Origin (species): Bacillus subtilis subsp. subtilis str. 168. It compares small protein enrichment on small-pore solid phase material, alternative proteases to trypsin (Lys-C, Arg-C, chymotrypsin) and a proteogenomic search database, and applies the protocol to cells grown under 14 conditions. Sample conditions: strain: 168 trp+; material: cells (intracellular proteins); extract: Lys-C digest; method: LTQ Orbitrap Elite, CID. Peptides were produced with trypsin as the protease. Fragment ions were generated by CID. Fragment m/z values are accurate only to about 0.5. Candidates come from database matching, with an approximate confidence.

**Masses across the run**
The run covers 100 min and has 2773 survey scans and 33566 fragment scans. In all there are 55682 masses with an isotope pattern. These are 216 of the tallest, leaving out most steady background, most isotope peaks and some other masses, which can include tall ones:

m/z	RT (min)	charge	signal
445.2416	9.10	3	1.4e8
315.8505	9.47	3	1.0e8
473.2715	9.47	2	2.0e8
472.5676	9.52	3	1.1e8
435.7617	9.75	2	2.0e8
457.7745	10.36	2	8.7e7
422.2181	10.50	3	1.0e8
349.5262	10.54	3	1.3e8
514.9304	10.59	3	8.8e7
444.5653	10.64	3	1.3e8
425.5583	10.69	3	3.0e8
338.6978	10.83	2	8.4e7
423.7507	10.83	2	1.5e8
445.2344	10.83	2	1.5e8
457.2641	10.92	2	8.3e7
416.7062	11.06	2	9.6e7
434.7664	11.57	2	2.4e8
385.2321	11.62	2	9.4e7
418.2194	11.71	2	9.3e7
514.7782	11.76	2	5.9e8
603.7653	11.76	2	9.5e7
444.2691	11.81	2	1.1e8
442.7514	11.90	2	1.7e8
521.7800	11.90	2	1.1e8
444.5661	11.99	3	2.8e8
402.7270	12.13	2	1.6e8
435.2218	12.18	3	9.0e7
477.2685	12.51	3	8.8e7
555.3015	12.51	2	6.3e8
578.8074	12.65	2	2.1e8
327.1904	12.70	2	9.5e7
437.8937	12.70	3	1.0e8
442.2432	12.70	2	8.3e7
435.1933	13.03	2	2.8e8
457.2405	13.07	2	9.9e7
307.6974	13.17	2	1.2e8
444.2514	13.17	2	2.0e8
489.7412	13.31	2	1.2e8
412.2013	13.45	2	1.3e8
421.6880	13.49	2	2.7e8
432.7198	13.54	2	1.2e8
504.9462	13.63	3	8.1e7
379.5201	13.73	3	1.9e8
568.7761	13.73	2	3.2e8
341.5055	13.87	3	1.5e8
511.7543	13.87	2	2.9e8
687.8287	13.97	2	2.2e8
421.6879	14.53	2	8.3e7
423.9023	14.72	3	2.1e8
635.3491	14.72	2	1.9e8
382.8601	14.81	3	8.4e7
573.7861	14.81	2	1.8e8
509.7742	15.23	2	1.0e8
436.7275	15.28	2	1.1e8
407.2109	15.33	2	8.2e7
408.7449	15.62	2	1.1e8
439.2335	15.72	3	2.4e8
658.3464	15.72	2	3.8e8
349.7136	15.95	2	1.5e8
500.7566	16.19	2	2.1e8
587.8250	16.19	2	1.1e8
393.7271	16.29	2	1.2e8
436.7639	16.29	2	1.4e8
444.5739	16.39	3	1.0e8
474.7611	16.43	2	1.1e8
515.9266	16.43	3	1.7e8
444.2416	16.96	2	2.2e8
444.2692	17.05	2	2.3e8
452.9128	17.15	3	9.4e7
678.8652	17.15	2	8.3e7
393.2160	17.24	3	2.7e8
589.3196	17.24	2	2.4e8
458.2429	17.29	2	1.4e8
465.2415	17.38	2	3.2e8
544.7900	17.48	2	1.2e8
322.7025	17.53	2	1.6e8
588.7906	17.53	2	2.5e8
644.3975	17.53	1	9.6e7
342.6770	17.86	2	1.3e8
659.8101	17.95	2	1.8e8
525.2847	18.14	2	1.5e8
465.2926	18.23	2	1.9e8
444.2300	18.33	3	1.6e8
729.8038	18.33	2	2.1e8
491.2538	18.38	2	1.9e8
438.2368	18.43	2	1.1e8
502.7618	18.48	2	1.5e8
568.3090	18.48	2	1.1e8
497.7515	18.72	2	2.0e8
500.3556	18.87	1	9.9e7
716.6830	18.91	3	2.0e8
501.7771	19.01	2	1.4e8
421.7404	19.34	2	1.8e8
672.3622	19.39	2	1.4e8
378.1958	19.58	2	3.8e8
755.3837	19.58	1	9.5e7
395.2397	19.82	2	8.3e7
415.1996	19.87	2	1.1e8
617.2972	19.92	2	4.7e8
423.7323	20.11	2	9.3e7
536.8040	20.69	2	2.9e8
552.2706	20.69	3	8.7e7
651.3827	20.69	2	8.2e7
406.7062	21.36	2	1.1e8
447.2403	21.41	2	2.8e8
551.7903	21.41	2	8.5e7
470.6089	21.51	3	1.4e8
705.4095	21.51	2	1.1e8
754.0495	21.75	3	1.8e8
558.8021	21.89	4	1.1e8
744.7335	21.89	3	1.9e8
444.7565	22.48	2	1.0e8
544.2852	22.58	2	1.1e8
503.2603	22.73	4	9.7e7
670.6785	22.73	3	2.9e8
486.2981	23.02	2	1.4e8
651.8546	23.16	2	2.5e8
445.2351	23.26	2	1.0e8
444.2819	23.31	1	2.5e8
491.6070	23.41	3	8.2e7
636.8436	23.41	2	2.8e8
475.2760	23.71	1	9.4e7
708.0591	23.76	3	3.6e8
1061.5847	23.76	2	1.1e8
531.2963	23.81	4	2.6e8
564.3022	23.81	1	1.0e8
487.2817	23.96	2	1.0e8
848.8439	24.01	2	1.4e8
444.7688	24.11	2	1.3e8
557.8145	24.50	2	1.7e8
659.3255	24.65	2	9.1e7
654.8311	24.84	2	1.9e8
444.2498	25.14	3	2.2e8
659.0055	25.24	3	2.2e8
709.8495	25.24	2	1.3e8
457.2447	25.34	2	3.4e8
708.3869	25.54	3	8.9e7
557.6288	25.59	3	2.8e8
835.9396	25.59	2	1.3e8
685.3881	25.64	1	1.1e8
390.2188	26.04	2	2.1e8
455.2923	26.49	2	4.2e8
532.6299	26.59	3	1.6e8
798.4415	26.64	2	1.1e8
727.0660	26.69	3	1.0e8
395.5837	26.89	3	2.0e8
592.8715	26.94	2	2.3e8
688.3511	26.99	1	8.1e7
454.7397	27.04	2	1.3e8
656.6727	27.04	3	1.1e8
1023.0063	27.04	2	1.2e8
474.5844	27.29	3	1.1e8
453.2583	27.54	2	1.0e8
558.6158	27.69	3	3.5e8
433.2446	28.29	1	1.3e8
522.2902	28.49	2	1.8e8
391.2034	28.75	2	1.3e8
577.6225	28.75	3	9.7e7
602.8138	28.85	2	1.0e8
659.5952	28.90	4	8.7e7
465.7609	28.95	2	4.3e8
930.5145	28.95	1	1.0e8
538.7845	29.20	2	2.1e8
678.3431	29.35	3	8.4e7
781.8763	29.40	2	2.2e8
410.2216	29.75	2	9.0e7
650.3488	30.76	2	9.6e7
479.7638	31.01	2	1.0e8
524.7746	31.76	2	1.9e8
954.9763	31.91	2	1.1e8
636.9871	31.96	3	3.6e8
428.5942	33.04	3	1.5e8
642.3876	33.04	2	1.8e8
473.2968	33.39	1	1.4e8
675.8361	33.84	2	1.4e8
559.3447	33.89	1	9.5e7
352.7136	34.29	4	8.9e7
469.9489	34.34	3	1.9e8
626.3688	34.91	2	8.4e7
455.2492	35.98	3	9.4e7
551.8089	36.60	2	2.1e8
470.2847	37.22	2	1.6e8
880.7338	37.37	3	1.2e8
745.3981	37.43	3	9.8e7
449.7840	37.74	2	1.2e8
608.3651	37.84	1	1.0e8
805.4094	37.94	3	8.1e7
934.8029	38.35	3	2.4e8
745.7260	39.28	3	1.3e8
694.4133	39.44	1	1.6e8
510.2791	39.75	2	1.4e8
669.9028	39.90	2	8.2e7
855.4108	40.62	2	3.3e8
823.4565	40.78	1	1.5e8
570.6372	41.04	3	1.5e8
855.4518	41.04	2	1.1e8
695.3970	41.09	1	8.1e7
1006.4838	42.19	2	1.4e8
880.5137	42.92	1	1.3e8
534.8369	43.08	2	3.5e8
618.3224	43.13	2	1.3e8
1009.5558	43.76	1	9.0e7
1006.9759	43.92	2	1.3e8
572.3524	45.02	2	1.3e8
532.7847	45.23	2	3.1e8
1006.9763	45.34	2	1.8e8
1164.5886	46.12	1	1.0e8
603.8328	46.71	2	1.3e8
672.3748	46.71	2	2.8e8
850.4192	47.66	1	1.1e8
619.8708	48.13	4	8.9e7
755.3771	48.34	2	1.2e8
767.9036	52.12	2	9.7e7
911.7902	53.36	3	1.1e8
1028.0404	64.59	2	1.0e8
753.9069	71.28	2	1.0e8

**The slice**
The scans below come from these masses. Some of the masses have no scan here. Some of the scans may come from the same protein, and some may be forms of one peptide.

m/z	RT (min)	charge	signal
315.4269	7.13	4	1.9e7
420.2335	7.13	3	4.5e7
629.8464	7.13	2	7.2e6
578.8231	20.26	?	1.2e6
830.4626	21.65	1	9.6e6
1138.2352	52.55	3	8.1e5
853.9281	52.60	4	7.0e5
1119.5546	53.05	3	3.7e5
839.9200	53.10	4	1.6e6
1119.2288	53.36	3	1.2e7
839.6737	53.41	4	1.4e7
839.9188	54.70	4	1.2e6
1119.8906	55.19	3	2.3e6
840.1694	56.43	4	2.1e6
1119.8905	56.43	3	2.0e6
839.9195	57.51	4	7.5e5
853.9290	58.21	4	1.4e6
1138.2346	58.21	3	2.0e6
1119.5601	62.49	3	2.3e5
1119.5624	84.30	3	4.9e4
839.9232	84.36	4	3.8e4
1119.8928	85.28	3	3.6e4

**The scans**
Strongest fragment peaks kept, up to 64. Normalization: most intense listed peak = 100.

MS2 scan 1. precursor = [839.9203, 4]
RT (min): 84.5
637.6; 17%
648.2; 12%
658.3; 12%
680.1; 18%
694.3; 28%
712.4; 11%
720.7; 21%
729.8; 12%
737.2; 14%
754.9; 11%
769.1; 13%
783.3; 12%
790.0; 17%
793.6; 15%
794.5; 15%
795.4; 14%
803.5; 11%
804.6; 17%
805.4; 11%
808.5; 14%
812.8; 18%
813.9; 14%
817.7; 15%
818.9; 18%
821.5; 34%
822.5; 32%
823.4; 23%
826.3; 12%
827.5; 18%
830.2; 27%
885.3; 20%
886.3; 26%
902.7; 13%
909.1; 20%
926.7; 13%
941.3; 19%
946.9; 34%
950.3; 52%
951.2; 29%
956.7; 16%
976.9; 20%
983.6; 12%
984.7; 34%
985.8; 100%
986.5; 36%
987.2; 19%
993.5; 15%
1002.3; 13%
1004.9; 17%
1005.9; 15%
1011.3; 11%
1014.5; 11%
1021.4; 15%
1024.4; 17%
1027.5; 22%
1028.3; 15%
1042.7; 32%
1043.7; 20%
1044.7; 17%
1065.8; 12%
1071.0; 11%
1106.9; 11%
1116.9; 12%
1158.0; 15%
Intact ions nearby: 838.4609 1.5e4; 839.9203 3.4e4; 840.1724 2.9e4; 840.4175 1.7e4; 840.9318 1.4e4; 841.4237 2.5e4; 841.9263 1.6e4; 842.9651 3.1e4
Best match: YNQLLRIEDQLAETAQYHGIN(deam)SFYNLNK
Probability: 25%
Other candidates: YNQLLRIEDQLAETAQYHGINSFYN(deam)LNK (15%); YNQLLRIEDQLAETAQYHGINSFYNLN(deam)K (15%); YN(deam)QLLRIEDQLAETAQYHGINSFYNLNK (10%)
These differ only in where the modification sits.
Protein: Enolase (eno, P37869), if the peptide is right
Matched peaks, taking the likeliest candidate: 885.3: y7; 946.9: y24^3+; 950.3: y16^2+; 984.7: y25^3+; 985.8: y17^2+; 1042.7: y18^2+

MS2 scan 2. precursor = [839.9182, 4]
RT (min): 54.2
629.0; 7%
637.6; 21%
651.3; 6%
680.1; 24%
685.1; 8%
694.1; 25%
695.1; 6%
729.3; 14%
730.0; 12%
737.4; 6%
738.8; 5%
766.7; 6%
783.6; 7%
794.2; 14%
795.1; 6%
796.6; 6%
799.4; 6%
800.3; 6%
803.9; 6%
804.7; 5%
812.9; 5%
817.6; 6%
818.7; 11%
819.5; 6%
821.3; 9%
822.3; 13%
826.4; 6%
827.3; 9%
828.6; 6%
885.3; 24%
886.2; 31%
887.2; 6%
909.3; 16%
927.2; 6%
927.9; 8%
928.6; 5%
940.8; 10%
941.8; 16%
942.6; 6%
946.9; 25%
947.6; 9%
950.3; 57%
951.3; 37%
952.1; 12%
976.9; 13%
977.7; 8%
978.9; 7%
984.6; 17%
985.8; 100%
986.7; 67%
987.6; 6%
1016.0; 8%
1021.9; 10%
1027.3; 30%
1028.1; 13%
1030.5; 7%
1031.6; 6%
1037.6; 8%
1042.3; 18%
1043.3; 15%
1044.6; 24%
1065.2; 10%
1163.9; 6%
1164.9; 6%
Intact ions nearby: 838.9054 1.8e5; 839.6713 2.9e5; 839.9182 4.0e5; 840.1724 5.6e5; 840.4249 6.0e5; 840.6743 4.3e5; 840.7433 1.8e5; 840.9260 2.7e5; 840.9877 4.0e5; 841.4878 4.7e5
Best match: YNQLLRIEDQLAETAQYHGIN(deam)SFYNLNK
Probability: 40%
Other candidates: YNQLLRIEDQLAETAQ(deam)YHGINSFYNLNK (30%); YNQLLRIEDQLAETAQYHGINSFYN(deam)LNK (5%); YNQLLRIEDQLAETAQYHGINSFYNLN(deam)K (5%)
These differ only in where the modification sits.
Protein: Enolase (eno, P37869)
Matched peaks, taking the likeliest candidate: 637.6: b10^2+; 651.3: y5; 694.1: b11^2+; 729.3: b12^2+; 794.2: b13^2+; 885.3: y7; 886.2: y15^2+; 909.3: y23^3+; 950.3: y16^2+; 985.8: y17^2+; 1027.3: y26^3+; 1030.5: b8; 1031.6: b8 isotope

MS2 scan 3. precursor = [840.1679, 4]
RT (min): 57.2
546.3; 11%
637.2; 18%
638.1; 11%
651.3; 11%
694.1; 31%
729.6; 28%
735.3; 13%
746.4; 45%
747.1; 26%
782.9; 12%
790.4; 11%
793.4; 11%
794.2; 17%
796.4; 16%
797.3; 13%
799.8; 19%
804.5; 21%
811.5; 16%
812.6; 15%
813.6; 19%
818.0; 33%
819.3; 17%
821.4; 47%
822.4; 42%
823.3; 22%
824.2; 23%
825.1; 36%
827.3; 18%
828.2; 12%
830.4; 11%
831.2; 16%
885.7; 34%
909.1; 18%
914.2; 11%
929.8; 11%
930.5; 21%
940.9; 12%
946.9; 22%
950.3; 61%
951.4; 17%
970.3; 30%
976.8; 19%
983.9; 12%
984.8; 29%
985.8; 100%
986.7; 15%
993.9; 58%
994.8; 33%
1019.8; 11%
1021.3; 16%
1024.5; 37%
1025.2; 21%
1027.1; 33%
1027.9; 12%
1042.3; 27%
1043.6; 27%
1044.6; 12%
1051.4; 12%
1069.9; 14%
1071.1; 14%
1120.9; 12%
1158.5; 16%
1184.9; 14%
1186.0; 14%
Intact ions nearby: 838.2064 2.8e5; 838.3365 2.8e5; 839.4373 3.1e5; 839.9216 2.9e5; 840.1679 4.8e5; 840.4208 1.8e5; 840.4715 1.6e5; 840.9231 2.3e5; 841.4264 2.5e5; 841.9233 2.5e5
Best match: YNQLLRIEDQLAETAQ(deam)YHGINSFYNLNK picked at isotope +1
Probability: 40%
Other candidates: YN(deam)QLLRIEDQLAETAQYHGINSFYNLNK picked at isotope +1 (15%); YN(deam)QLLRIEDQLAETAQ(deam)YHGINSFYNLNK (5%); YNQ(deam)LLRIEDQLAETAQ(deam)YHGINSFYNLNK (5%)
Protein: Enolase (eno, P37869), if the peptide is right
Matched peaks, taking the likeliest candidate: 651.3: y5; 694.1: b11^2+; 729.6: b12^2+; 825.1: b21^3+; 885.7: y7 or y15^2+; 950.3: y16^2+; 985.8: y17^2+

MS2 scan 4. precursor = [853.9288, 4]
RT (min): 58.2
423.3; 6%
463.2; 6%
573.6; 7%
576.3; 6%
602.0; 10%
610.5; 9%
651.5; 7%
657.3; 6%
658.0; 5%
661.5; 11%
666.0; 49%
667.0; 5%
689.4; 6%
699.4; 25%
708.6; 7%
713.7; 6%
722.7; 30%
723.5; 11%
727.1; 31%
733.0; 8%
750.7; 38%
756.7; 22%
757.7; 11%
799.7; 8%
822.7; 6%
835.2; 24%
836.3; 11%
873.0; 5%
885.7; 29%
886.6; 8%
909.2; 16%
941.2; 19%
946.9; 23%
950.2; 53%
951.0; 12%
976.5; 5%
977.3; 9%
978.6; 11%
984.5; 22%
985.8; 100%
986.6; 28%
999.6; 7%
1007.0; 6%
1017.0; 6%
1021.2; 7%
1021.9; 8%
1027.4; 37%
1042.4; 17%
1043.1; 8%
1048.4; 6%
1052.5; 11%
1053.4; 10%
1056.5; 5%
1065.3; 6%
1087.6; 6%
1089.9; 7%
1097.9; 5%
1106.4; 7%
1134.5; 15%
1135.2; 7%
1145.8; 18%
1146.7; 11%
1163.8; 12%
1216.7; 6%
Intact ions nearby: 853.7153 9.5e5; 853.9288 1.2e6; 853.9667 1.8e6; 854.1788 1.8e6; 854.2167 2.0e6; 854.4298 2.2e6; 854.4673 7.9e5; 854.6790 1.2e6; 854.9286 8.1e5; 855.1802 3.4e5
Best match: (cam)-YNQLLRIEDQLAETAQYHGINSFYNLNK
Probability: 80%
Protein: Enolase (eno, P37869), if the peptide is right
Matched peaks: 423.3: b6^2+; 463.2: b3; 576.3: b4; 602.0: b9^2+; 666.0: b10^2+; 689.4: b5; 722.7: b11^2+; 835.2: y14^2+; 873.0: b14^2+; 885.7: y15^2+; 950.2: y16^2+; 984.5: y25^3+; 985.8: y17^2+; 999.6: y8; 1042.4: y18^2+; 1087.6: b8; 1163.8: y20^2+

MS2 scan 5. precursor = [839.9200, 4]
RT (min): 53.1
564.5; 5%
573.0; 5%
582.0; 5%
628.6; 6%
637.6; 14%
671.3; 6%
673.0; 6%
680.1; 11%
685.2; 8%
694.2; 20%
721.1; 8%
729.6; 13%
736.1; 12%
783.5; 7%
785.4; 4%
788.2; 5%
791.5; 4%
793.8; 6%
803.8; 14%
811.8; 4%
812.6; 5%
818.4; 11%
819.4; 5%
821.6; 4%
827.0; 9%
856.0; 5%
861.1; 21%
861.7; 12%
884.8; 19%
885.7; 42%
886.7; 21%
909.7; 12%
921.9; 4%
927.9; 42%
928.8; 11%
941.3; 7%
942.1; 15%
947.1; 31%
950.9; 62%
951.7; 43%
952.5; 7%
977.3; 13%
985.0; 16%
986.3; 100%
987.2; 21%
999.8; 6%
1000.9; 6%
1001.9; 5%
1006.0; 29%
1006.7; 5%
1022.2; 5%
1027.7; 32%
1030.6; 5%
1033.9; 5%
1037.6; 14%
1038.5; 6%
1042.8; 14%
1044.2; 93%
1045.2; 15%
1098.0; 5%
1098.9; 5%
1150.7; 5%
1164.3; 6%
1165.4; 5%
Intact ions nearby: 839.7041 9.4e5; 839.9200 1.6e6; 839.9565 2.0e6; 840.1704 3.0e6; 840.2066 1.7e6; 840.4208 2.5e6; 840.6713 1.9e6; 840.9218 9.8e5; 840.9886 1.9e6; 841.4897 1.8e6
Best match: YNQLLRIEDQLAETAQYHGINSFYN(deam)LNK
Probability: 35%
Other candidates: YNQLLRIEDQLAETAQYHGINSFYNLN(deam)K (30%); YNQLLRIEDQLAETAQYHGIN(deam)SFYNLNK (10%); YNQLLRIEDQLAETAQ(deam)YHGINSFYNLNK (5%)
These differ only in where the modification sits.
Protein: Enolase (eno, P37869), if the peptide is right
Matched peaks, taking the likeliest candidate: 637.6: b10^2+; 694.2: b11^2+; 729.6: b12^2+; 736.1: y12^2+; 885.7: y15^2+; 947.1: y24^3+; 950.9: y16^2+; 986.3: y17^2+; 1030.6: b8; 1042.8: y18^2+; 1164.3: y20^2+

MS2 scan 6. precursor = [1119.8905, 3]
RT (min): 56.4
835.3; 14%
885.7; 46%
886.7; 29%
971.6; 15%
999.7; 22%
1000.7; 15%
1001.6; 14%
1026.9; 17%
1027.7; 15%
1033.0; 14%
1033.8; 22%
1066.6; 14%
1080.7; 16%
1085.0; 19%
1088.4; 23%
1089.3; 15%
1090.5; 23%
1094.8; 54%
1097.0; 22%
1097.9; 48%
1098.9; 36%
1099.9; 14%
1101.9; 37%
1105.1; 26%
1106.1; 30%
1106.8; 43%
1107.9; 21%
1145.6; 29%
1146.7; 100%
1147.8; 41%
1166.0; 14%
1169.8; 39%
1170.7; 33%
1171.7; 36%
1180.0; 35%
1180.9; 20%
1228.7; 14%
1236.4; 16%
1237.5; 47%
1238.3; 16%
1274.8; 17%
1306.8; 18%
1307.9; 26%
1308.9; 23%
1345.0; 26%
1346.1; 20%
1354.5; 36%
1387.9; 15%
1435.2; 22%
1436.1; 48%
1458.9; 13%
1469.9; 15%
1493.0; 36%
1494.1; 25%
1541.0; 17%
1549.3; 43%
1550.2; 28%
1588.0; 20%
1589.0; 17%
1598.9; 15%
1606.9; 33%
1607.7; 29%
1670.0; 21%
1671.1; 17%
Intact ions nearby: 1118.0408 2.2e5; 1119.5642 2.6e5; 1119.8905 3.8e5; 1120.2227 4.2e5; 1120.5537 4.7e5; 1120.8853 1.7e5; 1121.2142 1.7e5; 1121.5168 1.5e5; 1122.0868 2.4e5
Best match: YNQ(deam)LLRIEDQLAETAQ(deam)YHGINSFYNLNK
Probability: 20%
Other candidates: YNQLLRIEDQ(deam)LAETAQ(deam)YHGINSFYNLNK (15%); YN(deam)QLLRIEDQLAETAQ(deam)YHGINSFYNLNK (15%); YNQ(deam)LLRIEDQLAETAQYHGINSFYNLNK picked at isotope +1 (10%)
Protein: Enolase (eno, P37869), if the peptide is right
Matched peaks, taking the likeliest candidate: 885.7: y7; 886.7: y7 isotope; 999.7: y8; 1000.7: y8 isotope; 1026.9: b17^2+; 1106.8: y19^2+; 1146.7: b9; 1147.8: b9 isotope; 1169.8: y10; 1170.7: y10 isotope; 1180.0: b20^2+; 1237.5: b21^2+; 1274.8: b10; 1306.8: y11; 1354.5: b23^2+; 1387.9: b11; 1436.1: b24^2+; 1458.9: b12; 1469.9: y12; 1493.0: b25^2+; 1549.3: b26^2+; 1588.0: b13; 1589.0: b13 isotope; 1598.9: y13; 1670.0: y14; 1671.1: y14 isotope

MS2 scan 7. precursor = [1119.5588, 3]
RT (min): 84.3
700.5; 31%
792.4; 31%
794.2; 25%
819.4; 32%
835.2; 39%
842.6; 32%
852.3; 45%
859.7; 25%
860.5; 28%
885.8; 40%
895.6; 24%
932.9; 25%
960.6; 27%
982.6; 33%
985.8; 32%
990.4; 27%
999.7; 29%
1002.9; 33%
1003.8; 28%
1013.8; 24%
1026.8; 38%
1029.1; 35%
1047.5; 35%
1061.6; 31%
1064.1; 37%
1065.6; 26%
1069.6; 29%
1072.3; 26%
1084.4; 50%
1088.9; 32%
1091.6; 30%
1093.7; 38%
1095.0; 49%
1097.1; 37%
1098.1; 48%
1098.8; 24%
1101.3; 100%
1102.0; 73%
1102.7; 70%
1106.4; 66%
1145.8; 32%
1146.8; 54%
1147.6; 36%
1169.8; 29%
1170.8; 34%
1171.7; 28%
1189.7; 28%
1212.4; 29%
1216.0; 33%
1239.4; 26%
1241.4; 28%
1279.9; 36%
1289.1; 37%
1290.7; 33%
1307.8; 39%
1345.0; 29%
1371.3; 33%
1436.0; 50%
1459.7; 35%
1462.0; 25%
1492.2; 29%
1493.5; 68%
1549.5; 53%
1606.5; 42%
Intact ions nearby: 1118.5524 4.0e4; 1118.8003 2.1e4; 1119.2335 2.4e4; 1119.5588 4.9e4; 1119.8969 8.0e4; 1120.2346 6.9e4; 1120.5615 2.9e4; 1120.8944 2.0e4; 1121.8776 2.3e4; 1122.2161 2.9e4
Best match: YNQLLRIEDQLAETAQYHGINSFYN(deam)LNK
Probability: 25%
Other candidates: YNQLLRIEDQLAETAQYHGIN(deam)SFYNLNK (10%)
These differ only in where the modification sits.
Protein: Enolase (eno, P37869), if the peptide is right
Matched peaks, taking the likeliest candidate: 794.2: b13^2+; 885.8: y15^2+; 1106.4: y19^2+; 1145.8: b9; 1170.8: y10; 1171.7: y10 isotope; 1279.9: b22^2+; 1307.8: y11; 1492.2: b25^2+

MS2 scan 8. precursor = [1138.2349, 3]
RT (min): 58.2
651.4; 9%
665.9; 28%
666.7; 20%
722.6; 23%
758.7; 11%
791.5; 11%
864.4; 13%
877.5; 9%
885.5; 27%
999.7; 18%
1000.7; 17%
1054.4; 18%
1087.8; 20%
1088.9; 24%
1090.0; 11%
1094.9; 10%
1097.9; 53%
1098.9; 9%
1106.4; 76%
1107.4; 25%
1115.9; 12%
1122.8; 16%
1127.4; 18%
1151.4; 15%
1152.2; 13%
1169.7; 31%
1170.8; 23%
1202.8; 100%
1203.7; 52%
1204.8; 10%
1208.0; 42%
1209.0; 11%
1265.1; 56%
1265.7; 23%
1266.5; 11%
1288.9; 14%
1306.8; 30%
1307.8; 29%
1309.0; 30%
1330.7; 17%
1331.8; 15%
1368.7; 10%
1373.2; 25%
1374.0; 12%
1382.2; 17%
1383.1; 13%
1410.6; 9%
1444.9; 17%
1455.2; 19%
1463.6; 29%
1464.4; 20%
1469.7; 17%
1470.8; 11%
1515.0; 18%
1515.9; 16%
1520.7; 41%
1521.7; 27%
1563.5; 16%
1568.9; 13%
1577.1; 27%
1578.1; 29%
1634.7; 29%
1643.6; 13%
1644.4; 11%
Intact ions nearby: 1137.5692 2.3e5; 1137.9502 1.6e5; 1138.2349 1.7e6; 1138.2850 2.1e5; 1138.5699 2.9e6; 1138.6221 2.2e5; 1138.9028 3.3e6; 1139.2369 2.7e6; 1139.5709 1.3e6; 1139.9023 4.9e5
Best match: YNQLLRIE(cam)DQLAETAQYHGINSFYNLNK
Probability: 30%
Other candidates: (cam)-YNQLLRIEDQLAETAQYHGINSFYNLNK (20%); YNQLLRIED(cam)QLAETAQYHGINSFYNLNK (10%)
These differ only in where the modification sits.
Protein: Enolase (eno, P37869), if the peptide is right
Matched peaks, taking the likeliest candidate: 651.4: y5; 665.9: b10^2+; 722.6: b11^2+; 885.5: y7 or y15^2+; 999.7: y8; 1054.4: b17^2+; 1087.8: b8; 1106.4: y19^2+; 1122.8: b18^2+; 1151.4: b19^2+; 1169.7: y10; 1170.8: y10 isotope; 1202.8: b9; 1203.7: b9 isotope; 1208.0: b20^2+; 1265.1: b21^2+; 1306.8: y11; 1307.8: y11 isotope; 1330.7: b10; 1331.8: b10 isotope; 1463.6: b24^2+; 1469.7: y12; 1470.8: y12 isotope; 1515.0: b12; 1515.9: b12 isotope; 1520.7: b25^2+; 1577.1: b26^2+

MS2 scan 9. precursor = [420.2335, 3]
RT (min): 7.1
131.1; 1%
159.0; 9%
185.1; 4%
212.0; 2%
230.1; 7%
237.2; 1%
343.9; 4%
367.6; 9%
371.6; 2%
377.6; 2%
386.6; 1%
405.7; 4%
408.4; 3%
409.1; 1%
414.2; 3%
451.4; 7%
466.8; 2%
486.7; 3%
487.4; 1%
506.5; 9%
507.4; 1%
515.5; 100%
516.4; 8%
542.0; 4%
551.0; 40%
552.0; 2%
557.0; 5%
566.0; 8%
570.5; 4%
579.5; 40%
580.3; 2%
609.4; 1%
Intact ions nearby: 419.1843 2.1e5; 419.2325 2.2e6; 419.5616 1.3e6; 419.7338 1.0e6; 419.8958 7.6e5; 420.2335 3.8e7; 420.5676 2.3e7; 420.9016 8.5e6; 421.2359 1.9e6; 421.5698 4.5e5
Best match: TGAPSRTDRVAK
Probability: 99%
Protein: Enolase (eno, P37869)
Matched peaks: 159.0: b2; 212.0: b3-H2O; 230.1: b3; 367.6: y10^3+; 414.2: b5; 506.5: y9-H2O^2+; 515.5: y9^2+; 551.0: y10^2+; 557.0: b11^2+; 579.5: y11^2+

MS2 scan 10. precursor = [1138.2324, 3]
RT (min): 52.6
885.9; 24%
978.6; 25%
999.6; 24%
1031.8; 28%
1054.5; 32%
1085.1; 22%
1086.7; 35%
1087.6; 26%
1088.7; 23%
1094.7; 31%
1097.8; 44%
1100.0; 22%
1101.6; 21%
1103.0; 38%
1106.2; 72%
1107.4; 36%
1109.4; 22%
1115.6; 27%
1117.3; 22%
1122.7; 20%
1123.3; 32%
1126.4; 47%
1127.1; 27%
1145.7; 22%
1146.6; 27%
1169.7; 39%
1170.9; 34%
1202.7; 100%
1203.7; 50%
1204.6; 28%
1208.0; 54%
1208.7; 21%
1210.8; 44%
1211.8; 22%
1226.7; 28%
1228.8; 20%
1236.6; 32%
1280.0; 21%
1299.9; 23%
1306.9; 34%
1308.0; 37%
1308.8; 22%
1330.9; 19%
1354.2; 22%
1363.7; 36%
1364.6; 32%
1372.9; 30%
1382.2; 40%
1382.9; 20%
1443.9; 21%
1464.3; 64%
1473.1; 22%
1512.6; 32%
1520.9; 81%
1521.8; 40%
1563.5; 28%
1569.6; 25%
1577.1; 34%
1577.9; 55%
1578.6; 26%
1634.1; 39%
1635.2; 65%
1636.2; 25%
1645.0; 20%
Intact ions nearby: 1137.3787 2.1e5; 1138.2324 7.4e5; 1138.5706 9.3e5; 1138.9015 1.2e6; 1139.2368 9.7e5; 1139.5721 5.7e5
Best match: (cam)-YNQLLRIEDQLAETAQYHGINSFYNLNK
Probability: 15%
Other candidates: YNQLLRIE(cam)DQLAETAQYHGINSFYNLNK (15%)
These differ only in where the modification sits.
Protein: Enolase (eno, P37869), if the peptide is right
Matched peaks, taking the likeliest candidate: 885.9: y15^2+; 999.6: y8; 1054.5: b17^2+; 1106.2: y19^2+; 1122.7: b18^2+; 1169.7: y10; 1170.9: y10 isotope; 1202.7: b9; 1203.7: b9 isotope; 1208.0: b20^2+; 1306.9: y11; 1330.9: b10; 1382.2: b23^2+; 1443.9: b11; 1577.1: b26^2+; 1634.1: b27^2+

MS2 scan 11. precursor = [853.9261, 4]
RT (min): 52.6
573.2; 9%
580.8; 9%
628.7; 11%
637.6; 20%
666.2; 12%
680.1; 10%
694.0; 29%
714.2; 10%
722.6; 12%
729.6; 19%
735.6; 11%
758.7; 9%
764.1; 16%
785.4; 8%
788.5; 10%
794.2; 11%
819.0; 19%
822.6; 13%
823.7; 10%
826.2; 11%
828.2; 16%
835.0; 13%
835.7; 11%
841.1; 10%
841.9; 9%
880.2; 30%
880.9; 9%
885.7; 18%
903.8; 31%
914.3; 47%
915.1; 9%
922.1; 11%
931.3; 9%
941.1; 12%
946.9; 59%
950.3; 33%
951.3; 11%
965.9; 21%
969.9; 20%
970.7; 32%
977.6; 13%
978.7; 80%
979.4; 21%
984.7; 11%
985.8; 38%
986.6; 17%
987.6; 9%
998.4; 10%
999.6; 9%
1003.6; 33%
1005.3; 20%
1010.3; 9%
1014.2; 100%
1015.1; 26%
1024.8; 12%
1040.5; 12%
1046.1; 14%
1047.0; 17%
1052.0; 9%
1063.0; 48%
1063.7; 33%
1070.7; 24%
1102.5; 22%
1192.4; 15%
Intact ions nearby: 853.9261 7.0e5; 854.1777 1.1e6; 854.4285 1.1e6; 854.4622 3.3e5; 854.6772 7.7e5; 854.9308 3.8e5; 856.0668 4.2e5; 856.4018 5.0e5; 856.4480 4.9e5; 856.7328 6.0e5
Best match: YNQLLRIEDQLAETAQYH(cam)GINSFYNLNK
Probability: 45%
Other candidates: YNQLLRIEDQLAE(cam)TAQYHGINSFYNLNK (20%)
These differ only in where the modification sits.
Protein: Enolase (eno, P37869), if the peptide is right
Matched peaks, taking the likeliest candidate: 694.0: b11^2+; 788.5: b6; 880.2: b15^2+; 914.3: y15^2+; 978.7: y16^2+; 1014.2: y17^2+; 1070.7: y18^2+; 1192.4: y20^2+

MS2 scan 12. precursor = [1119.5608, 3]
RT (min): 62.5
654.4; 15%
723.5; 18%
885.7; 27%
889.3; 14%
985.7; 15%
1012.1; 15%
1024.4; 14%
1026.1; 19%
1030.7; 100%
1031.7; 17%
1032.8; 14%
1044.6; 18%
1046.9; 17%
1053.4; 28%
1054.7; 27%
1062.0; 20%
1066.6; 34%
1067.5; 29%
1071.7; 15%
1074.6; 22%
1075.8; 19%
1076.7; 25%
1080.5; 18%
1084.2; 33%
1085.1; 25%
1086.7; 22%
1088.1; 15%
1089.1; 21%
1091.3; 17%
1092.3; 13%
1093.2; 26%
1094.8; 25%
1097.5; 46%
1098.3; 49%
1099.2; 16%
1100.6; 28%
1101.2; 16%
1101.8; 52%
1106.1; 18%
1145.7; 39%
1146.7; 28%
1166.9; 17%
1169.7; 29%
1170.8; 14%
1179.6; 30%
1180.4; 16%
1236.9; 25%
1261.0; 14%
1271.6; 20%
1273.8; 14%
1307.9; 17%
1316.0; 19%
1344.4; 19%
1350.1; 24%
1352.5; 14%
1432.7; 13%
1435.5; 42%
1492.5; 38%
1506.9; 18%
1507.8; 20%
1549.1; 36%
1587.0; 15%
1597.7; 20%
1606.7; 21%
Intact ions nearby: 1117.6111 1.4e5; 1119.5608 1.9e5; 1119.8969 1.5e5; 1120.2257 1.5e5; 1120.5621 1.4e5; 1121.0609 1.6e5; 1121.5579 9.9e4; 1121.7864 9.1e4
Best match: YNQLLRIEDQLAETAQ(deam)YHGINSFYNLNK
Probability: 10%
Other candidates: YNQLLRIEDQLAETAQYHGINSFYNLNK picked at isotope +1 (5%); YN(deam)QLLRIEDQLAETAQYHGINSFYNLNK (5%); YNQLLRIEDQLAETAQYHGIN(deam)SFYNLNK (5%)
Protein: Enolase (eno, P37869), if the peptide is right
Matched peaks, taking the likeliest candidate: 885.7: y7; 1026.1: b17^2+; 1030.7: b8; 1031.7: b8 isotope; 1094.8: b18^2+; 1145.7: b9; 1146.7: b9 isotope; 1169.7: y10; 1170.8: y10 isotope; 1179.6: b20^2+; 1236.9: b21^2+; 1273.8: b10; 1435.5: b24^2+; 1492.5: b25^2+; 1549.1: b26^2+; 1587.0: b13

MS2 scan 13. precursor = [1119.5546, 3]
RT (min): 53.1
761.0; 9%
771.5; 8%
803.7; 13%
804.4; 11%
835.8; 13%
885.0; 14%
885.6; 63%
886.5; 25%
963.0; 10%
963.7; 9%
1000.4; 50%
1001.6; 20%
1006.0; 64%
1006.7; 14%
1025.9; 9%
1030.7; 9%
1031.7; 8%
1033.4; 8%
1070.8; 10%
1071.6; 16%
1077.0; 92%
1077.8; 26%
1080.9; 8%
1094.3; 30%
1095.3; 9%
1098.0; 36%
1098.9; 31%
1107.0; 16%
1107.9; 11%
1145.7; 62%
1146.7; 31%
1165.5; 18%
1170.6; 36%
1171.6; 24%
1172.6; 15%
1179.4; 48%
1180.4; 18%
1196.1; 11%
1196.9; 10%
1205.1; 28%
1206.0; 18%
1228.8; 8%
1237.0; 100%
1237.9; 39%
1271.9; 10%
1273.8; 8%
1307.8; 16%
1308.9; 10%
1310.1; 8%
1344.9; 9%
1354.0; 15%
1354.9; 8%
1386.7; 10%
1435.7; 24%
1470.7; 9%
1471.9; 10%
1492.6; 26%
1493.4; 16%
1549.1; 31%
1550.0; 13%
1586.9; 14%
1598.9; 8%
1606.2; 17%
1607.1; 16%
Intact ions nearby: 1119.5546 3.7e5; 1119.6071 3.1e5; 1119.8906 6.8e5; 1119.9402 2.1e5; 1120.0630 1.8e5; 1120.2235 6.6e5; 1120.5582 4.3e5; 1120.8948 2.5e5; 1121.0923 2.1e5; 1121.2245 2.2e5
Best match: YNQLLRIEDQLAETAQYHGIN(deam)SFYNLNK
Probability: 65%
Other candidates: YNQLLRIEDQLAETAQYHGINSFYN(deam)LNK (20%); YNQLLRIEDQLAETAQYHGINSFYNLN(deam)K (10%)
These differ only in where the modification sits.
Protein: Enolase (eno, P37869)
Matched peaks, taking the likeliest candidate: 771.5: b6-NH3; 835.8: y14^2+ or b14-H2O^2+; 885.6: y7; 886.5: y7 isotope; 1000.4: y8; 1025.9: b17^2+; 1030.7: b8; 1094.3: b18^2+; 1107.0: y19^2+; 1145.7: b9; 1146.7: b9 isotope; 1170.6: y10; 1171.6: y10 isotope; 1179.4: b20^2+; 1228.8: y21^2+; 1237.0: b21^2+; 1273.8: b10; 1307.8: y11; 1308.9: y11 isotope; 1344.9: b23-H2O^2+; 1354.0: b23^2+; 1386.7: b11; 1435.7: b24^2+; 1470.7: y12; 1471.9: y12 isotope; 1492.6: b25^2+; 1549.1: b26^2+; 1586.9: b13; 1598.9: y13; 1606.2: b27^2+

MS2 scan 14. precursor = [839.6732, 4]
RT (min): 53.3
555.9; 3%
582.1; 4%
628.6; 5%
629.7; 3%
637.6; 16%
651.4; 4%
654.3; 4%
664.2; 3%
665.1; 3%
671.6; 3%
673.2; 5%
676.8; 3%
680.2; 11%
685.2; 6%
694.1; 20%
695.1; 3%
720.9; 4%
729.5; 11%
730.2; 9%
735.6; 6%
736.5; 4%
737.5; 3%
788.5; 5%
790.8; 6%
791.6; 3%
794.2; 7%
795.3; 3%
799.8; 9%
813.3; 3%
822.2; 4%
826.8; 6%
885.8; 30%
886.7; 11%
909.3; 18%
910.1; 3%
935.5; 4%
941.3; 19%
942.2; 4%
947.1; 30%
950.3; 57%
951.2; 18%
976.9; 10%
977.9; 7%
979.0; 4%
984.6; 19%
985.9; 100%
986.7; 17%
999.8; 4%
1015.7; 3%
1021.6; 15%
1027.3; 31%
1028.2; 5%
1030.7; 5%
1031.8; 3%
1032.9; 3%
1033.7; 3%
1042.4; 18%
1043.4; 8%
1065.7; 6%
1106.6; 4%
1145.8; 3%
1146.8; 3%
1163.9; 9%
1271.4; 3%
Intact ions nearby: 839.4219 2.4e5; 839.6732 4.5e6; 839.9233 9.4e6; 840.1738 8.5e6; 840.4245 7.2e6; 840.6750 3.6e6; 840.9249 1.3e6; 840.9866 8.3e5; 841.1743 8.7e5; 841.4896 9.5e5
Best match: YNQLLRIEDQLAETAQYHGINSFYNLNK
Probability: 99%
Protein: Enolase (eno, P37869)
Matched peaks: 637.6: b10^2+; 651.4: y5; 694.1: b11^2+; 729.5: b12^2+; 788.5: b6; 799.8: y13^2+; 885.8: y15^2+; 950.3: y16^2+; 976.9: y17-NH3^2+ or y17-H2O^2+; 984.6: y25^3+; 985.9: y17^2+; 1027.3: y26^3+; 1030.7: b8; 1031.8: b8 isotope; 1042.4: y18^2+; 1163.9: y20^2+

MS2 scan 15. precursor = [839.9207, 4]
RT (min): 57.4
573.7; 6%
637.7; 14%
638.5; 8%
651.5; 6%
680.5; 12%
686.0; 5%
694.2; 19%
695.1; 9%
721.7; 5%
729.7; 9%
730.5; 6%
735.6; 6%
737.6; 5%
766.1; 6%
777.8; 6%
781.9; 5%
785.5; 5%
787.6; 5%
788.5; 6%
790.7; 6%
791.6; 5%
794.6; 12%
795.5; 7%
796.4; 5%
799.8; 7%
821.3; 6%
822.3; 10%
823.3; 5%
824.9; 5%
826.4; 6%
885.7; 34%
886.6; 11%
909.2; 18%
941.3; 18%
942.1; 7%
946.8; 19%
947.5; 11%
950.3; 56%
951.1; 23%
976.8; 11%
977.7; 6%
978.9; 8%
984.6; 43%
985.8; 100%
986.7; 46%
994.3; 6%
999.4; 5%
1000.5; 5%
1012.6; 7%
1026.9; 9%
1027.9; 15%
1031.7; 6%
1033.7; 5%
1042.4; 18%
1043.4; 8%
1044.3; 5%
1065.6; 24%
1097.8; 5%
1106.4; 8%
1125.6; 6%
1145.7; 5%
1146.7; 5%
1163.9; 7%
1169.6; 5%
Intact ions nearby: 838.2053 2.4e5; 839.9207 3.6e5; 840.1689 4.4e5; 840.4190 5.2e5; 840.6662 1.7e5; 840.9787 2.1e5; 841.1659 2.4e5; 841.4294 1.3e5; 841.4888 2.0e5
Best match: YN(deam)QLLRIEDQLAETAQYHGINSFYNLNK
Probability: 30%
Other candidates: YNQ(deam)LLRIEDQLAETAQYHGINSFYNLNK (20%); YNQLLRIEDQLAETAQ(deam)YHGINSFYNLNK (15%); YNQLLRIEDQ(deam)LAETAQYHGINSFYNLNK (15%)
These differ only in where the modification sits.
Protein: Enolase (eno, P37869), if the peptide is right
Matched peaks, taking the likeliest candidate: 637.7: b10^2+; 694.2: b11^2+; 794.6: b13^2+; 885.7: y15^2+ or y7; 946.8: y24^3+; 950.3: y16^2+; 984.6: y25^3+; 985.8: y17^2+; 999.4: y8; 1026.9: y26^3+ or b26-H2O^3+; 1031.7: b8; 1042.4: y18^2+; 1169.6: y10

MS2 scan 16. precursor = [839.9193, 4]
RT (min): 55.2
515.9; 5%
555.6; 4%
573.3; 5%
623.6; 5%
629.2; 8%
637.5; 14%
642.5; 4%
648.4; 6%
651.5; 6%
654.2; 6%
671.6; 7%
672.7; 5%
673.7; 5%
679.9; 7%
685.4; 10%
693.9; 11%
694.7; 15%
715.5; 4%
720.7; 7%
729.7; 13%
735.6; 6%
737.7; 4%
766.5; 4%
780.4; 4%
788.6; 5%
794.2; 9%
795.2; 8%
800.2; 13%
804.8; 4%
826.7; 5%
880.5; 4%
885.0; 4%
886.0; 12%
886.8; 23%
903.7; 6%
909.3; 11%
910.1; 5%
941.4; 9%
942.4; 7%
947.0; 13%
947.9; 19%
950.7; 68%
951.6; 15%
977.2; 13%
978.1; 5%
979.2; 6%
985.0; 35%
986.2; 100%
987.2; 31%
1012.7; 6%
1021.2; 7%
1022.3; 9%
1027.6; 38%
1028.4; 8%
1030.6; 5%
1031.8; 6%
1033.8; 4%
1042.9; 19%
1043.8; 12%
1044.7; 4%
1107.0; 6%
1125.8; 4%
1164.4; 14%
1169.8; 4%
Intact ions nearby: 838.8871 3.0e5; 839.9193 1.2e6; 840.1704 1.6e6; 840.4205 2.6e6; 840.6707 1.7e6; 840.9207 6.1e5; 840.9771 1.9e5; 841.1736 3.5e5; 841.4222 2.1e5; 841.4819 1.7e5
Best match: YNQLLRIEDQLAETAQ(deam)YHGINSFYNLNK
Probability: 45%
Other candidates: YNQLLRIEDQLAETAQYHGIN(deam)SFYNLNK (25%); YNQLLRIEDQLAETAQYHGINSFYN(deam)LNK (10%); YNQLLRIEDQLAETAQYHGINSFYNLN(deam)K (10%)
These differ only in where the modification sits.
Protein: Enolase (eno, P37869)
Matched peaks, taking the likeliest candidate: 637.5: b10^2+; 651.5: y5; 693.9: b11^2+; 729.7: b12^2+; 794.2: b13^2+; 800.2: y13^2+; 886.0: y15^2+; 909.3: y23^3+; 947.0: y24^3+; 950.7: y16^2+; 985.0: y25^3+; 986.2: y17^2+; 1027.6: y26^3+; 1030.6: b8; 1042.9: y18^2+; 1164.4: y20^2+

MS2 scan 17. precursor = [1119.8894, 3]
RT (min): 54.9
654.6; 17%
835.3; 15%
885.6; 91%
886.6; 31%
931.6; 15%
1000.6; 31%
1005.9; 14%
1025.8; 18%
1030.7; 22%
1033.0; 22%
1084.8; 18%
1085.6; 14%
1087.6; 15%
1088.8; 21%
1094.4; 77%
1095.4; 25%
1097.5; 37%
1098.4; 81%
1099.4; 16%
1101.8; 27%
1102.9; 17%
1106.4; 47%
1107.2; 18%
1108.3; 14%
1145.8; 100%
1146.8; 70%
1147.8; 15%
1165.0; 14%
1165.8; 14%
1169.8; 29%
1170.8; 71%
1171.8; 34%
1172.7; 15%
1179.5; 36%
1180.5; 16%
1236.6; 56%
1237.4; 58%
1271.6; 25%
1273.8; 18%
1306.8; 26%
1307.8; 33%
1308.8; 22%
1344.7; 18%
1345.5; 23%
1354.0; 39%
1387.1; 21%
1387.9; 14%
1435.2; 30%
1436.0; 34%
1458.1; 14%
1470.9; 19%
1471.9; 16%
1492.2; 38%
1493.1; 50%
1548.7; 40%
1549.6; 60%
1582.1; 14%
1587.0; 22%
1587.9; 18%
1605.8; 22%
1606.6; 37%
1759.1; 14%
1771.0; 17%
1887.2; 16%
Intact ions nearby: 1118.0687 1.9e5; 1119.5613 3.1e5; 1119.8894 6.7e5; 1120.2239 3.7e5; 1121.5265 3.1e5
Best match: YNQLLRIEDQLAETAQYHGIN(deam)SFYNLNK picked at isotope +1
Probability: 85%
Protein: Enolase (eno, P37869)
Matched peaks: 654.6: y11^2+; 885.6: y7; 886.6: y7 isotope; 1000.6: y8; 1025.8: b17^2+; 1030.7: b8; 1094.4: b18^2+; 1106.4: y19^2+; 1145.8: b9; 1146.8: b9 isotope; 1170.8: y10; 1171.8: y10 isotope; 1179.5: b20^2+; 1236.6: b21^2+; 1273.8: b10; 1307.8: y11; 1308.8: y11 isotope; 1354.0: b23^2+; 1435.2: b24^2+; 1470.9: y12; 1471.9: y12 isotope; 1492.2: b25^2+; 1548.7: b26^2+; 1587.0: b13; 1587.9: b13 isotope; 1605.8: b27^2+; 1759.1: b15; 1771.0: y15; 1887.2: b16

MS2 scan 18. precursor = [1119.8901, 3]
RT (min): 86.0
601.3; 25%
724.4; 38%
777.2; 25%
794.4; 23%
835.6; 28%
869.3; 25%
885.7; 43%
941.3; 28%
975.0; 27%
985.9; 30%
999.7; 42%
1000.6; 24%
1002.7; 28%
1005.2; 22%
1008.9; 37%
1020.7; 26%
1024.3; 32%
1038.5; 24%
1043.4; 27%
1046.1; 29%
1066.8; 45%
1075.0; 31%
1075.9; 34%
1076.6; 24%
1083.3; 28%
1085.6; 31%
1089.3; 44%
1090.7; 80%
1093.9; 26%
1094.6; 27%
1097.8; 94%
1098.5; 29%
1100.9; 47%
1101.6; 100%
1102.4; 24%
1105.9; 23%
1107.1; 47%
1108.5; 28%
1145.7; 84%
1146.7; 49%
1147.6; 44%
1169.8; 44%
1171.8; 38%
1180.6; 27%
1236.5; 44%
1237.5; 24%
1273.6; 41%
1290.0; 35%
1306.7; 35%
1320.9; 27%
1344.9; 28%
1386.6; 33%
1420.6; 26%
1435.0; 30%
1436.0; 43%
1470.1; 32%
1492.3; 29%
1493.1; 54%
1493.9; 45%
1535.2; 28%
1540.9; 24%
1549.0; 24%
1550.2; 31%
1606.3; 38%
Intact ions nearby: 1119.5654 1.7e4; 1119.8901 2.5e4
Best match: YNQLLRIEDQLAETAQ(deam)YHGINSFYNLNK picked at isotope +1
Probability: 85%
Protein: Enolase (eno, P37869)
Matched peaks: 794.4: b13^2+; 835.6: y14^2+ or b14-H2O^2+; 885.7: y7; 999.7: y8; 1000.6: y8 isotope; 1002.7: a8; 1094.6: b18^2+ or y9-H2O; 1145.7: b9; 1146.7: b9 isotope; 1169.8: y10; 1273.6: b10; 1306.7: y11; 1344.9: b23-H2O^2+; 1470.1: y12; 1492.3: b25^2+; 1549.0: b26^2+; 1606.3: b27^2+

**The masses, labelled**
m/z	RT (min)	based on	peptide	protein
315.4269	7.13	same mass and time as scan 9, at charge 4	TGAPSRTDRVAK	eno
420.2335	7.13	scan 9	TGAPSRTDRVAK	eno
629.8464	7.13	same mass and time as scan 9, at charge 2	TGAPSRTDRVAK	eno
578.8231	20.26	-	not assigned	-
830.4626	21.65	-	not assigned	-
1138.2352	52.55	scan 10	(cam)-YNQLLRIEDQLAETAQYHGINSFYNLNK (only a guess)	eno, if the peptide is right
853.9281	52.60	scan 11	YNQLLRIEDQLAETAQYH(cam)GINSFYNLNK (only a guess)	eno, if the peptide is right
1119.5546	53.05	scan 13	YNQLLRIEDQLAETAQYHGIN(deam)SFYNLNK (site uncertain)	eno
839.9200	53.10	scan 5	YNQLLRIEDQLAETAQYHGINSFYN(deam)LNK (only a guess)	eno, if the peptide is right
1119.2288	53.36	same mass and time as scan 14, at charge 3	YNQLLRIEDQLAETAQYHGINSFYNLNK	eno
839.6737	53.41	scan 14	YNQLLRIEDQLAETAQYHGINSFYNLNK	eno
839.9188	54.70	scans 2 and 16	YNQLLRIEDQLAETAQ(deam)YHGINSFYNLNK (site uncertain)	eno
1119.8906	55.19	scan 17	YNQLLRIEDQLAETAQYHGIN(deam)SFYNLNK picked at isotope +1	eno
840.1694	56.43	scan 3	YNQLLRIEDQLAETAQ(deam)YHGINSFYNLNK picked at isotope +1 (only a guess)	eno, if the peptide is right
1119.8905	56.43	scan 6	YNQ(deam)LLRIEDQLAETAQ(deam)YHGINSFYNLNK (only a guess)	eno, if the peptide is right
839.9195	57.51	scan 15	YN(deam)QLLRIEDQLAETAQYHGINSFYNLNK (only a guess)	eno, if the peptide is right
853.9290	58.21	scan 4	(cam)-YNQLLRIEDQLAETAQYHGINSFYNLNK (uncertain)	eno, if the peptide is right
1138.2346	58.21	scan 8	YNQLLRIE(cam)DQLAETAQYHGINSFYNLNK (only a guess)	eno, if the peptide is right
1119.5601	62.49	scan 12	YNQLLRIEDQLAETAQ(deam)YHGINSFYNLNK (only a guess)	eno, if the peptide is right
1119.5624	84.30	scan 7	YNQLLRIEDQLAETAQYHGINSFYN(deam)LNK (only a guess)	eno, if the peptide is right
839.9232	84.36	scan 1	YNQLLRIEDQLAETAQYHGIN(deam)SFYNLNK (only a guess)	eno, if the peptide is right
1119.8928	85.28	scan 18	YNQLLRIEDQLAETAQ(deam)YHGINSFYNLNK picked at isotope +1	eno

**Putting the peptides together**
- Scans 2, 9, 13, 14, 16, 17 and 18: 2 peptides of Enolase (eno, P37869). These scans cover residues 391-430 of its 430 residues. Scans 1, 3, 4, 5, 6, 7, 8, 10, 11, 12 and 15 may belong here too.